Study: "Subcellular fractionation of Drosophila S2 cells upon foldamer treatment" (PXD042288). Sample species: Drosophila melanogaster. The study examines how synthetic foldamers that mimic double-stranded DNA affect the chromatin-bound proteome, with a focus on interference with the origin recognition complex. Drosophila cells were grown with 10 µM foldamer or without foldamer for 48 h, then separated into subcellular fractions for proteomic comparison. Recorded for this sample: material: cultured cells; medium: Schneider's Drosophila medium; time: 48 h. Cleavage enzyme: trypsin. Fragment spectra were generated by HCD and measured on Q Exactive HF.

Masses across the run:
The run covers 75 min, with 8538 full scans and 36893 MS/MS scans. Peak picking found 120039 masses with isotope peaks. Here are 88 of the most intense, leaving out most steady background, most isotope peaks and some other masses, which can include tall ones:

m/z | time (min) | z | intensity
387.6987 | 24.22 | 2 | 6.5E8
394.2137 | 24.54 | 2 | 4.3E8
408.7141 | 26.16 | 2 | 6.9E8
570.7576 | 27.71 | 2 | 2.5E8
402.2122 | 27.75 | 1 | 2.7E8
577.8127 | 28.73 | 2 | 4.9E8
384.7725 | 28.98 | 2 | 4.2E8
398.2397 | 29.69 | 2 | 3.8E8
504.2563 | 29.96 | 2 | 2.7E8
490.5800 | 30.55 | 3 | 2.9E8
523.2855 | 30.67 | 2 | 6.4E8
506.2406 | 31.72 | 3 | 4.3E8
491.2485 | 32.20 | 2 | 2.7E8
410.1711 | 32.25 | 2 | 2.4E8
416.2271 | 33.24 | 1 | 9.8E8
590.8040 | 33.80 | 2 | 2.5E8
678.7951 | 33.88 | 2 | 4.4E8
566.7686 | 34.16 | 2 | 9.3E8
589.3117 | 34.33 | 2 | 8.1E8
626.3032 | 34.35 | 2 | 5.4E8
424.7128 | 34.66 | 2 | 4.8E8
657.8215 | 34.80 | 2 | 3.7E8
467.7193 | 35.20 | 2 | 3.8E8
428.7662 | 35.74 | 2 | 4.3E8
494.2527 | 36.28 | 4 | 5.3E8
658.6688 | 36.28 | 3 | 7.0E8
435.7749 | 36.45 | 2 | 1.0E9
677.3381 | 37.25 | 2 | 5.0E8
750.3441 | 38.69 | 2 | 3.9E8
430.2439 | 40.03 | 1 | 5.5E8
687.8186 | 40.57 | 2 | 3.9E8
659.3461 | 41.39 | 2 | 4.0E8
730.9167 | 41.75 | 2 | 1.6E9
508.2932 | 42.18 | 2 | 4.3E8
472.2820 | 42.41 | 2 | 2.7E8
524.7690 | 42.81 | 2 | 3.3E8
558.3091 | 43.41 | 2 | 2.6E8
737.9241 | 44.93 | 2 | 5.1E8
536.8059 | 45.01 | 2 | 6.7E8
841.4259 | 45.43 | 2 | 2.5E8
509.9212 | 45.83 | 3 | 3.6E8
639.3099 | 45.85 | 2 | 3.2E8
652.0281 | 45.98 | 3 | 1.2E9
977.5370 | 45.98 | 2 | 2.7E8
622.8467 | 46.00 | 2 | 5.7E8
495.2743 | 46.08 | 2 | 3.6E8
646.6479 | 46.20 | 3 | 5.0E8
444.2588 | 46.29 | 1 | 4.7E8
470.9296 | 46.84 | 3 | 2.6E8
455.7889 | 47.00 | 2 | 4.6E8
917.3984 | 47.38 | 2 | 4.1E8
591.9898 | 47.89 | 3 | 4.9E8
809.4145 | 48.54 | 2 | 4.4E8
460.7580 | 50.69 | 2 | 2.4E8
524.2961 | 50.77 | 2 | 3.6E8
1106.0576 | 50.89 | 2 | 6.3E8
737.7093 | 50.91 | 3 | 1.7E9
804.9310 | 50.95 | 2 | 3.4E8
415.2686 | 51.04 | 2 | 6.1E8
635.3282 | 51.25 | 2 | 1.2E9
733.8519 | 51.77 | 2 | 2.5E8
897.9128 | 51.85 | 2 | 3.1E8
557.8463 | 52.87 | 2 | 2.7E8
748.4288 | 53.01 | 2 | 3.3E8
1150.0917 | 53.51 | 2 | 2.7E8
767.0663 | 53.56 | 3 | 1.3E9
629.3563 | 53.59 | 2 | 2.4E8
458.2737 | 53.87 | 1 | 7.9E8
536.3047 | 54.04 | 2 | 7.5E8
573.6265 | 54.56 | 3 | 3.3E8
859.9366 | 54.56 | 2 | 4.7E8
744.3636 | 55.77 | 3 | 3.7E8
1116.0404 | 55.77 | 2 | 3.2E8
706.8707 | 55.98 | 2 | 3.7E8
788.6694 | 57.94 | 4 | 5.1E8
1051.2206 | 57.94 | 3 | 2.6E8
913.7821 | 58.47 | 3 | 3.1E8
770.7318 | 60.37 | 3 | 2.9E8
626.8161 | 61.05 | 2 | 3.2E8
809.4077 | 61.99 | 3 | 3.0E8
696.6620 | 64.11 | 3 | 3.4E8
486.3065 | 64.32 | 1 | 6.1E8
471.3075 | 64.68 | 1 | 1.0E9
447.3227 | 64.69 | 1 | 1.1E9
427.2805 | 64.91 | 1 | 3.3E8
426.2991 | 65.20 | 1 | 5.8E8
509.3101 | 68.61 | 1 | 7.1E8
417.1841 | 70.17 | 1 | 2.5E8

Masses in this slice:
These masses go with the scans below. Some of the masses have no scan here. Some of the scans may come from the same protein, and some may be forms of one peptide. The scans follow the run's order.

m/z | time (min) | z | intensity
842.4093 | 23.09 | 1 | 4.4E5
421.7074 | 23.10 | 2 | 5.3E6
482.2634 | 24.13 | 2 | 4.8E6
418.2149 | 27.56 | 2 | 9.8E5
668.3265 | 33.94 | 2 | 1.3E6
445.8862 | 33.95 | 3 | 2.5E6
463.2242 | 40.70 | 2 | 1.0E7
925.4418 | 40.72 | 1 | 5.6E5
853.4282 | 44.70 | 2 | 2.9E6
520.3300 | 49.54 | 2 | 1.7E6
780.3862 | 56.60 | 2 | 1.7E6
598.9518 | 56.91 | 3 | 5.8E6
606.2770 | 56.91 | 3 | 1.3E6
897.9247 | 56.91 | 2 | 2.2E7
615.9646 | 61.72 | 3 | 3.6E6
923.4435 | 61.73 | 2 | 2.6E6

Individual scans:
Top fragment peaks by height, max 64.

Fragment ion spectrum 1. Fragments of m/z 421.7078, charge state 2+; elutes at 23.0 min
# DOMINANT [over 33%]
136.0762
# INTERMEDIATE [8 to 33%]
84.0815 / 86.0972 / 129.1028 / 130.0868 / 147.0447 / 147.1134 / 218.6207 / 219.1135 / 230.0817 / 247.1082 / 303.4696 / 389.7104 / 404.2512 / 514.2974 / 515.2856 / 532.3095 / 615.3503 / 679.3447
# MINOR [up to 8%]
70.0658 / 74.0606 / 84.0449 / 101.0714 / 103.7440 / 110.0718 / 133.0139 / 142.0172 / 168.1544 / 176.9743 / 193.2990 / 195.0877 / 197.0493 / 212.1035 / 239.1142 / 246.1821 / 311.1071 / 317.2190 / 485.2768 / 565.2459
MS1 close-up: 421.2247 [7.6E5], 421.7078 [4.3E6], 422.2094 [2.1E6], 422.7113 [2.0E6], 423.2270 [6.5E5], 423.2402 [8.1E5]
Ions assigned:
* 84.0449 = Imm-Q-NH3
* 84.0815 = Imm-K-NH3
* 86.0972 = Imm-L/I
* 101.0714 = Imm-Q
* 129.1028 = y1-H2O
* 130.0868 = y1-NH3
* 136.0762 = Imm-Y
* 147.1134 = y1
* 247.1082 = b2-CH4SO
* 311.1071 = b2
* 317.2190 = y3
* 389.7104 = precursor-CH4SO^2
* 404.2512 = y4
* 514.2974 = y5-H2O
* 515.2856 = y5-NH3
* 532.3095 = y5
* 615.3503 = y6-CH4SO
* 679.3447 = y6
Putative peptide: YM[Oxidation]QSGLK [firm]

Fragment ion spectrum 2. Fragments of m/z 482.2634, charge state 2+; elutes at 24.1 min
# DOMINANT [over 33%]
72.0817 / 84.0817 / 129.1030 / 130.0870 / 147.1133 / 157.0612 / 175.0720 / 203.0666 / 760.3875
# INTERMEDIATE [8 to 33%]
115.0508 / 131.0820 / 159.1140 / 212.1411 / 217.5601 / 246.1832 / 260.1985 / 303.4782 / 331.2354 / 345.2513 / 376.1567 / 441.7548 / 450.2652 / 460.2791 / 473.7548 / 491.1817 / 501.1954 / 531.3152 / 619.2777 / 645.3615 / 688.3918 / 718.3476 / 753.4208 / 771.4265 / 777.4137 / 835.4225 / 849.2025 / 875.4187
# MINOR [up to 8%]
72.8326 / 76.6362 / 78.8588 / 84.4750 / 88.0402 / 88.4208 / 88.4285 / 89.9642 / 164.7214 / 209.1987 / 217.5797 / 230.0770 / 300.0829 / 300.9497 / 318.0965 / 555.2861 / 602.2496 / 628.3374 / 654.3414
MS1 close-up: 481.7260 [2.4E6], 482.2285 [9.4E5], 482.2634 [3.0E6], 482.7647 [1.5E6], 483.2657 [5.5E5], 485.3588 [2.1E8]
Ions assigned:
* 72.0817 = Imm-V
* 84.0817 = Imm-K-NH3
* 88.0402 = Imm-D
* 129.1030 = y1-H2O
* 130.0870 = y1-NH3
* 147.1133 = y1
* 212.1411 = b2-CH4SO
* 246.1832 = y2
* 345.2513 = y3
* 376.1567 = int(M[Oxidation]EV)
* 450.2652 = precursor-CH4SO^2
* 460.2791 = y4
* 473.7548 = precursor-NH3^2
* 491.1817 = int(M[Oxidation]EVD)
* 602.2496 = b5-NH3
* 619.2777 = b5
* 688.3918 = y6
* 718.3476 = b6
* 753.4208 = b7-CH4SO
* 771.4265 = y7-CH4SO
* 835.4225 = y7
Putative peptide: KM[Oxidation]EVDVVK [firm]
Likely co-fragmented peptide: SDDNAEALK/2 at m/z 481.73, with b2 203.0666, y2 260.1985, b3 318.0965, y3 331.2354, y5 531.3152, y6 645.3615, y7 760.3875, y8 875.4187

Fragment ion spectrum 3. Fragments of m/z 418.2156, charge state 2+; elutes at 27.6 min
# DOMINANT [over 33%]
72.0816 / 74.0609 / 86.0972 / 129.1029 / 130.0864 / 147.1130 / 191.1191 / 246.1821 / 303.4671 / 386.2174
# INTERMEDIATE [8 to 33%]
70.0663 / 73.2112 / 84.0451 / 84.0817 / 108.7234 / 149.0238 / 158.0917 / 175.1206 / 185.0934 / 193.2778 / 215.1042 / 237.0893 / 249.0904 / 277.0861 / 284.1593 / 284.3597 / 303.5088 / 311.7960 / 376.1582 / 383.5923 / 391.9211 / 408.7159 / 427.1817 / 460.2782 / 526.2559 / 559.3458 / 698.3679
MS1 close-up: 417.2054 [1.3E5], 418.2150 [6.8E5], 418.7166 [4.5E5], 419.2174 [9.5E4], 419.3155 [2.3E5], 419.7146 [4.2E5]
Against scan 2, this peptide measures about 128.10 Da lighter. Recurring here: that scan's y1, y2 and y4.
Ions assigned:
* 72.0816 = Imm-V
* 84.0451 = Imm-E-H2O
* 84.0817 = Imm-K-NH3
* 129.1029 = y1-H2O
* 130.0864 = y1-NH3
* 147.1130 = y1
* 246.1821 = y2
* 249.0904 = a2
* 277.0861 = b2
* 376.1582 = b3
* 386.2174 = precursor-CH4SO^2
* 427.1817 = b4-CH4SO
* 460.2782 = y4
* 526.2559 = b5-CH4SO
* 559.3458 = y5
Putative peptide: M[Oxidation]EVDVVK [firm]

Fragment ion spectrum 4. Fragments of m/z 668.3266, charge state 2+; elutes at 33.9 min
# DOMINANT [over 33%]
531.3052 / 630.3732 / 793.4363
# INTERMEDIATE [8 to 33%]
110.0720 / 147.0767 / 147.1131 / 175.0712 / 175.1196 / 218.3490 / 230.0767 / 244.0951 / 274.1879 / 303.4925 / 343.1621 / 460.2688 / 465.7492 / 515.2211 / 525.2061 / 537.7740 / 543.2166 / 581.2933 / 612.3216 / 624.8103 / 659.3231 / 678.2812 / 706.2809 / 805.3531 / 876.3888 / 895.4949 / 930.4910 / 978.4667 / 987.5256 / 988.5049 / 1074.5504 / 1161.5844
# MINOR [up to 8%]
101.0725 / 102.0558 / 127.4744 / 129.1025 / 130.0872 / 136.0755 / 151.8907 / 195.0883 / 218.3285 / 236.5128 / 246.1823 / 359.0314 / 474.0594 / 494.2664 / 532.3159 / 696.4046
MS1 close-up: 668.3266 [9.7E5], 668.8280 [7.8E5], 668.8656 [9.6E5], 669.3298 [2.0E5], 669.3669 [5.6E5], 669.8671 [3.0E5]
Ions assigned:
* 110.0720 = Imm-H
* 136.0755 = Imm-Y
* 147.0767 = a2
* 175.0712 = b2
* 175.1196 = y1
* 195.0883 = int(GH)
* 244.0951 = b3-H2O
* 274.1879 = y2
* 460.2688 = y3
* 465.7492 = y7^2
* 494.2664 = y8^2
* 515.2211 = a6
* 525.2061 = b6-H2O
* 531.3052 = y4
* 537.7740 = y9^2
* 543.2166 = b6
* 581.2933 = y10^2
* 624.8103 = y11^2
* 630.3732 = y5
* 659.3231 = precursor-H2O^2
* 678.2812 = a7
* 706.2809 = b7
* 793.4363 = y6
* 805.3531 = b8
* 876.3888 = b9
* 930.4910 = y7
* 987.5256 = y8
* 1074.5504 = y9
* 1161.5844 = y10
Putative peptide: SSSSGHYVAWVR [firm]

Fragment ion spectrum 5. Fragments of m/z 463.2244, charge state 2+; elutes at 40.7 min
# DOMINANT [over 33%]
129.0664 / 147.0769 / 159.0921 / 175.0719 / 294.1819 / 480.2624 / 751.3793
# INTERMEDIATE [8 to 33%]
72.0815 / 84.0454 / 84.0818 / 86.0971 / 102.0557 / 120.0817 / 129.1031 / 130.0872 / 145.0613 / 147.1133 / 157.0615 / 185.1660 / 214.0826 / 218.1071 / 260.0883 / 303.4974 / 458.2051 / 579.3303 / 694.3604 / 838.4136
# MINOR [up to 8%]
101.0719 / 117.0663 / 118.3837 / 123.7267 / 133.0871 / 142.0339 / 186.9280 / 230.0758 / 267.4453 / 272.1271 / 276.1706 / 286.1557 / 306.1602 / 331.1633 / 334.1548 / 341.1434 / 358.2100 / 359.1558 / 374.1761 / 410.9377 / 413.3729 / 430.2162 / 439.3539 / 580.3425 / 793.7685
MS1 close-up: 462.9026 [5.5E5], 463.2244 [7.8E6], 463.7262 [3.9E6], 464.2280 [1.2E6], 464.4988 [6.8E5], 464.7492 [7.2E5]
Ions assigned:
* 72.0815 = Imm-V
* 84.0818 = Imm-K-NH3
* 117.0663 = int(SG-CO)
* 120.0817 = Imm-F
* 129.1031 = y1-H2O
* 130.0872 = y1-NH3
* 145.0613 = int(SG)
* 147.0769 = a2
* 147.1133 = y1
* 157.0615 = b2-H2O
* 159.0921 = Imm-W
* 175.0719 = b2
* 214.0826 = b3-H2O
* 260.0883 = int(SGD)
* 272.1271 = int(GDV)
* 276.1706 = y2-H2O
* 286.1557 = int(VW)
* 294.1819 = y2
* 306.1602 = int(WF-CO)
* 334.1548 = int(WF)
* 359.1558 = int(SGDV)
* 458.2051 = int(GDVW)
* 480.2624 = y3
* 579.3303 = y4
* 694.3604 = y5
* 751.3793 = y6
* 838.4136 = y7
Putative peptide: SSGDVWFK [firm]

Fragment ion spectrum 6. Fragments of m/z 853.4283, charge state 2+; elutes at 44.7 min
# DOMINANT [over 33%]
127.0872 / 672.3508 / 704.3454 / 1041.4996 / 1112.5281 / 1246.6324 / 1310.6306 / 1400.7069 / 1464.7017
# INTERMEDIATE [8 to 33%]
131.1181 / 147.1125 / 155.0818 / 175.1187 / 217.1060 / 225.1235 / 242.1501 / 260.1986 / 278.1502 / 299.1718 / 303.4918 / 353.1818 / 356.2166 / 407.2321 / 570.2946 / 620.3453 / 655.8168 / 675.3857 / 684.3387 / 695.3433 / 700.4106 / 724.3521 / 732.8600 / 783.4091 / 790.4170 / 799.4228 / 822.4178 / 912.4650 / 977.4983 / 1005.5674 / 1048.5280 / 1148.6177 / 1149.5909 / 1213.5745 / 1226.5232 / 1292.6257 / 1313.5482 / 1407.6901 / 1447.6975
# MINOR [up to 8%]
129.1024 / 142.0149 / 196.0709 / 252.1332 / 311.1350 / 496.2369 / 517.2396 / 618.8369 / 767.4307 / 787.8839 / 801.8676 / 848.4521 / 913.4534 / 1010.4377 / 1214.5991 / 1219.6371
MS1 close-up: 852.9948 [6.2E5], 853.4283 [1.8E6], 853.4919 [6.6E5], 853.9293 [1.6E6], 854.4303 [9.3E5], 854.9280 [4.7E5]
Ions assigned:
* 127.0872 = int(GP-CO)
* 129.1024 = y1-H2O
* 147.1125 = y1
* 155.0818 = int(GP)
* 225.1235 = b2-NH3
* 242.1501 = b2
* 252.1332 = int(GPP)
* 260.1986 = y2
* 299.1718 = b3
* 353.1818 = int(GPPT)
* 407.2321 = y3
* 496.2369 = int(PPTAE)
* 570.2946 = y4
* 620.3453 = y5-CH4SO
* 655.8168 = y11^2
* 672.3508 = y12-CH4SO^2
* 684.3387 = y5
* 695.3433 = y12-H2O^2
* 704.3454 = y12^2
* 724.3521 = y13-NH3^2
* 732.8600 = y13^2
* 783.4091 = y6
* 787.8839 = y14-H2O^2
* 848.4521 = y7-CH4SO
* 977.4983 = y8-CH4SO
* 1041.4996 = y8
* 1048.5280 = y9-CH4SO
* 1112.5281 = y9
* 1213.5745 = y10
* 1246.6324 = y11-CH4SO
* 1292.6257 = y11-H2O
* 1310.6306 = y11
* 1400.7069 = y13-CH4SO
* 1407.6901 = y12
* 1447.6975 = y13-NH3
* 1464.7017 = y13
Putative peptide: LQGPPTAEEVNYM[Oxidation]LK [firm]

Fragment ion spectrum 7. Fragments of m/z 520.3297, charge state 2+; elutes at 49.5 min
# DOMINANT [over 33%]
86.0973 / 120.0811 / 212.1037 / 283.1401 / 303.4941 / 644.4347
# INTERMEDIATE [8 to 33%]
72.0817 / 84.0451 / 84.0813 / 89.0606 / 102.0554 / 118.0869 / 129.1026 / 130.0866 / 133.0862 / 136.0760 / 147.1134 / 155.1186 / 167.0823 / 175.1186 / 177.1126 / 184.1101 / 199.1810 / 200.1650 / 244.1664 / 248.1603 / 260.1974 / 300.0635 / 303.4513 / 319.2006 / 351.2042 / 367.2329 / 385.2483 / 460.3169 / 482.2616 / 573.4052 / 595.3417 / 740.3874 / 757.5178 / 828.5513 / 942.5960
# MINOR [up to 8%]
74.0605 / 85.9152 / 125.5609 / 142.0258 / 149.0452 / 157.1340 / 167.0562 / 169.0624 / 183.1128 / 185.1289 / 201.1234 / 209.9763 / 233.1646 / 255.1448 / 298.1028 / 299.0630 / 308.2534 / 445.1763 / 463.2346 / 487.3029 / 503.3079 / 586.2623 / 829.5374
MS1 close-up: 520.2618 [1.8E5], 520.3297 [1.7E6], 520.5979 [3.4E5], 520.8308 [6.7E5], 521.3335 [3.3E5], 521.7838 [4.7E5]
Ions assigned:
* 84.0813 = Imm-K-NH3
* 86.0973 = Imm-L/I
* 129.1026 = y1-H2O
* 130.0866 = y1-NH3
* 147.1134 = y1
* 184.1101 = a2
* 212.1037 = b2
* 255.1448 = a3
* 260.1974 = y2
* 283.1401 = b3
* 385.2483 = int(IAIS)
* 460.3169 = y4
* 573.4052 = y5
* 644.4347 = y6
* 757.5178 = y7
* 828.5513 = y8
* 942.5960 = y9
Putative peptide: PNAIAISLIK [firm]

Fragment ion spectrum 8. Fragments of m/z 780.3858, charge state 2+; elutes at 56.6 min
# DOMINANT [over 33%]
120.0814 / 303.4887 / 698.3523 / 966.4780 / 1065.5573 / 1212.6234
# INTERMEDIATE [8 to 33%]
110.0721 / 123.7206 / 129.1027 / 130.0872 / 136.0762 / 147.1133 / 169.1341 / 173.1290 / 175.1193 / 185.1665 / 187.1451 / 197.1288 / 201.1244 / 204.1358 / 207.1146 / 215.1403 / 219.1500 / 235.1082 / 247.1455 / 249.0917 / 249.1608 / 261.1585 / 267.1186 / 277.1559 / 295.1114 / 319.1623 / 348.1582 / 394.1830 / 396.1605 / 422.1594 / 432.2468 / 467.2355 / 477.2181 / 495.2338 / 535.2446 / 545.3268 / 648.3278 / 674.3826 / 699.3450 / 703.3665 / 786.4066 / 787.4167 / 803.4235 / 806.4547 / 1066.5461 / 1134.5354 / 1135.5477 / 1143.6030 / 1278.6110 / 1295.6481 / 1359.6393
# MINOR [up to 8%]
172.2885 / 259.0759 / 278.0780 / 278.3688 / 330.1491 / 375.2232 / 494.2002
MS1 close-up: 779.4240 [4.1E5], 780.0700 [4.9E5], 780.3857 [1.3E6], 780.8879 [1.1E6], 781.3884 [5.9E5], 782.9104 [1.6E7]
Ions assigned:
* 120.0814 = Imm-F
* 129.1027 = y1-H2O
* 130.0872 = y1-NH3
* 136.0762 = Imm-Y
* 147.1133 = y1
* 173.1290 = a2
* 201.1244 = b2
* 204.1358 = y2
* 219.1500 = int(FV-CO)
* 247.1455 = int(FV)
* 249.0917 = int(TM[Oxidation])
* 267.1186 = int(M[Oxidation]F-CO)
* 295.1114 = int(M[Oxidation]F)
* 319.1623 = y3
* 330.1491 = b3-H2O
* 348.1582 = b3
* 394.1830 = int(M[Oxidation]FV)
* 396.1605 = int(TM[Oxidation]F)
* 422.1594 = int(YEE)
* 432.2468 = y4
* 467.2355 = a4
* 477.2181 = b4-H2O
* 495.2338 = b4
* 535.2446 = int(YEEL)
* 545.3268 = y5
* 674.3826 = y6
* 803.4235 = y7
* 966.4780 = y8
* 1065.5573 = y9
* 1212.6234 = y10
* 1359.6393 = y11
Putative peptide: VTM[Oxidation]FVYEELIDGK [firm]

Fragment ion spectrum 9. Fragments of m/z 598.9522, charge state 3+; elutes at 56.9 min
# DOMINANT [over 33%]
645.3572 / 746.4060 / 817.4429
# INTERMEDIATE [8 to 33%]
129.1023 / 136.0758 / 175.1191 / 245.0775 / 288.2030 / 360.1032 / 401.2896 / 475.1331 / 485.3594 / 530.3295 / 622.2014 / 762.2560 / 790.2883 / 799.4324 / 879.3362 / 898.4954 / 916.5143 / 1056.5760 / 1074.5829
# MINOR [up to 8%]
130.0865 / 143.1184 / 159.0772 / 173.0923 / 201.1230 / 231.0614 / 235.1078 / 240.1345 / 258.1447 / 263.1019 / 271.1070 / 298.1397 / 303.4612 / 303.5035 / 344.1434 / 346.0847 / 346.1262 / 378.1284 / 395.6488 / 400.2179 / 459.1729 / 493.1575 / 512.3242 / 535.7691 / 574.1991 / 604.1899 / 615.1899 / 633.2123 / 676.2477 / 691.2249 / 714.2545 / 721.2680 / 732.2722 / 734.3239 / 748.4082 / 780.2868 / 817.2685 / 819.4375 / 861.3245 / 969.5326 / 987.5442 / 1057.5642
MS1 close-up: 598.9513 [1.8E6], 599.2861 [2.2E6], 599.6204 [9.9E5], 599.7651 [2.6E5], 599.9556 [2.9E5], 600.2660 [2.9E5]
Ions assigned:
* 159.0772 = int(SA)
* 173.0923 = int(AT)
* 175.1191 = y1
* 231.0614 = int(DD)
* 235.1078 = a2
* 240.1345 = int(VSA-H2O)
* 245.0775 = int(DE)
* 258.1447 = int(VSA)
* 263.1019 = b2
* 288.2030 = y2
* 344.1434 = int(DEV)
* 346.1262 = int(TDE)
* 360.1032 = int(DDE)
* 378.1284 = b3
* 400.2179 = y7-H2O^2
* 401.2896 = y3
* 459.1729 = int(DDEV)
* 475.1331 = int(DDDE)
* 493.1575 = b4
* 512.3242 = y4-H2O
* 530.3295 = y4
* 604.1899 = b5-H2O
* 622.2014 = b5
* 645.3572 = y5
* 721.2680 = b6
* 746.4060 = y6
* 790.2883 = b7-H2O
* 799.4324 = y7-H2O
* 817.4429 = y7
* 861.3245 = b8-H2O
* 879.3362 = b8
* 898.4954 = y8-H2O
* 916.5143 = y8
* 969.5326 = y9-H2O
* 987.5442 = y9
* 1056.5760 = y10-H2O
* 1074.5829 = y10
Putative peptide: FDDDEVSAVATDEILR [firm]

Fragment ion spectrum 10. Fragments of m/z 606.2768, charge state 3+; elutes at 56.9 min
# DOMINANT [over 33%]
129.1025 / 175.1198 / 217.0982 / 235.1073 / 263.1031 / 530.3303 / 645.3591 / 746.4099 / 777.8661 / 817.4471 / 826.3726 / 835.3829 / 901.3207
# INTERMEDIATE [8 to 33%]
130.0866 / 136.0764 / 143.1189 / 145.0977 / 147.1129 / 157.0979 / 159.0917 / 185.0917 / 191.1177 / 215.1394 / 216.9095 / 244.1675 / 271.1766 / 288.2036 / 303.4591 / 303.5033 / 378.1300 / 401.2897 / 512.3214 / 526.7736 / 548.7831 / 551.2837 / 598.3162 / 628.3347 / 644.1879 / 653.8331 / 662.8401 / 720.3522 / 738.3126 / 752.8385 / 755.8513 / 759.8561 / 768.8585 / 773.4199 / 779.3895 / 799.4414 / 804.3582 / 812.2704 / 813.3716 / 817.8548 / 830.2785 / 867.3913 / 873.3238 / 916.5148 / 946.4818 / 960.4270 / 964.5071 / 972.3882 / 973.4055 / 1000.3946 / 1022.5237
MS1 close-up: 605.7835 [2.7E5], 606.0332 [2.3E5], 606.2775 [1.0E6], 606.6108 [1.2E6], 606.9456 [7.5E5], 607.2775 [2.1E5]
Against scan 9, this peptide measures about 21.97 Da heavier. Shared peaks include scan 9's y1, y2, y3, y4, y5, y6, y7 and y8. Shifted by that mass: scan 9's b5 to 644.1879, b8 to 901.3207.
Ions assigned:
* 175.1198 = y1
* 235.1073 = a2
* 263.1031 = b2
* 271.1766 = y2-NH3
* 288.2036 = y2
* 378.1300 = b3
* 401.2897 = y3
* 512.3214 = y4-H2O
* 530.3303 = y4
* 628.3347 = y5-NH3
* 644.1879 = b5
* 645.3591 = y5
* 653.8331 = y12-H2O^2
* 662.8401 = y12^2
* 720.3522 = y13^2
* 746.4099 = y6
* 768.8585 = y14-H2O^2
* 777.8661 = y14^2
* 799.4414 = y7-H2O
* 812.2704 = b7-H2O
* 817.4471 = y7
* 826.3726 = y15-H2O^2
* 830.2785 = b7
* 835.3829 = y15^2
* 873.3238 = a8
* 901.3207 = b8
* 916.5148 = y8
* 972.3882 = a9
* 1000.3946 = b9
Putative peptide: FDDDEVSAVATDEILR and a sodium ion in place of a proton (+21.982 Da), position not fixed by the fragments [good]

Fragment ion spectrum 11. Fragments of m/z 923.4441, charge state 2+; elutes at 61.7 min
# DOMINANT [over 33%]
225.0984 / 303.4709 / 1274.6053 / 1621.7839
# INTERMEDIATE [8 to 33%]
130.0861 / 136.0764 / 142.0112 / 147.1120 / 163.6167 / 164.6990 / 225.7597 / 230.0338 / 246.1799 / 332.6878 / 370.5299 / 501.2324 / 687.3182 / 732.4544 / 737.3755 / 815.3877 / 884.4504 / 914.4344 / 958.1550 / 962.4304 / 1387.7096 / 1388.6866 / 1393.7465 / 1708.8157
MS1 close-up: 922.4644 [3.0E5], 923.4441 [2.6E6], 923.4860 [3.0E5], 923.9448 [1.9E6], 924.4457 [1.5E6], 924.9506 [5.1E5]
Ions assigned:
* 130.0861 = y1-NH3
* 147.1120 = y1
* 225.0984 = b2
* 246.1799 = y2
* 687.3182 = b6
* 737.3755 = y7
* 884.4504 = y8
* 914.4344 = precursor-H2O^2
* 962.4304 = b8
* 1274.6053 = y11
* 1387.7096 = y12
* 1621.7839 = y14
* 1708.8157 = y15
Putative peptide: HSSFIDQFFGGTFEVK [firm]

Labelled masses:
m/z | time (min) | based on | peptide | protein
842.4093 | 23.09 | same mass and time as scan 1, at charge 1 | YM[Oxidation]QSGLK | Usp14
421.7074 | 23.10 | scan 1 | YM[Oxidation]QSGLK | Usp14
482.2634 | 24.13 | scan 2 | KM[Oxidation]EVDVVK | Usp14
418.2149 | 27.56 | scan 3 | M[Oxidation]EVDVVK | Usp14
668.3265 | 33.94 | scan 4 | SSSSGHYVAWVR | Usp14
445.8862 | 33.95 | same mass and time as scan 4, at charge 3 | SSSSGHYVAWVR | Usp14
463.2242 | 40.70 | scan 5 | SSGDVWFK | Usp14
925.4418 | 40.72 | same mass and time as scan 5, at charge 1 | SSGDVWFK | Usp14
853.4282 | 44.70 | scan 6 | LQGPPTAEEVNYM[Oxidation]LK | Gpdh1
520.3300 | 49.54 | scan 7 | PNAIAISLIK | Gpdh1
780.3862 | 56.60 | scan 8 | VTM[Oxidation]FVYEELIDGK | Gpdh1
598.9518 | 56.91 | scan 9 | FDDDEVSAVATDEILR | Usp14
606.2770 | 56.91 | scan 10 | FDDDEVSAVATDEILR with a sodium ion in place of a proton (+21.982 Da) (unlocalised) | Usp14
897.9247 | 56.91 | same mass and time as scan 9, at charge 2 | FDDDEVSAVATDEILR | Usp14
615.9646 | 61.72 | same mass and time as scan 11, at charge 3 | HSSFIDQFFGGTFEVK | Usp14
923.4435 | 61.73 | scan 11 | HSSFIDQFFGGTFEVK | Usp14

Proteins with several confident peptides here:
- Scans 1, 2, 3, 4, 5, 9, 10 and 11: 7 peptides of Ubiquitin carboxyl-terminal hydrolase (Usp14, Q9VKZ8). These scans cover residues 226-241, 272-278, 368-375 and 417-452 of its 475 residues.
- Scans 6, 7 and 8: 3 peptides of Glycerol-3-phosphate dehydrogenase [NAD(+)], cytoplasmic (Gpdh1, P13706). These scans cover residues 37-49, 112-121 and 298-312 of its 363 residues.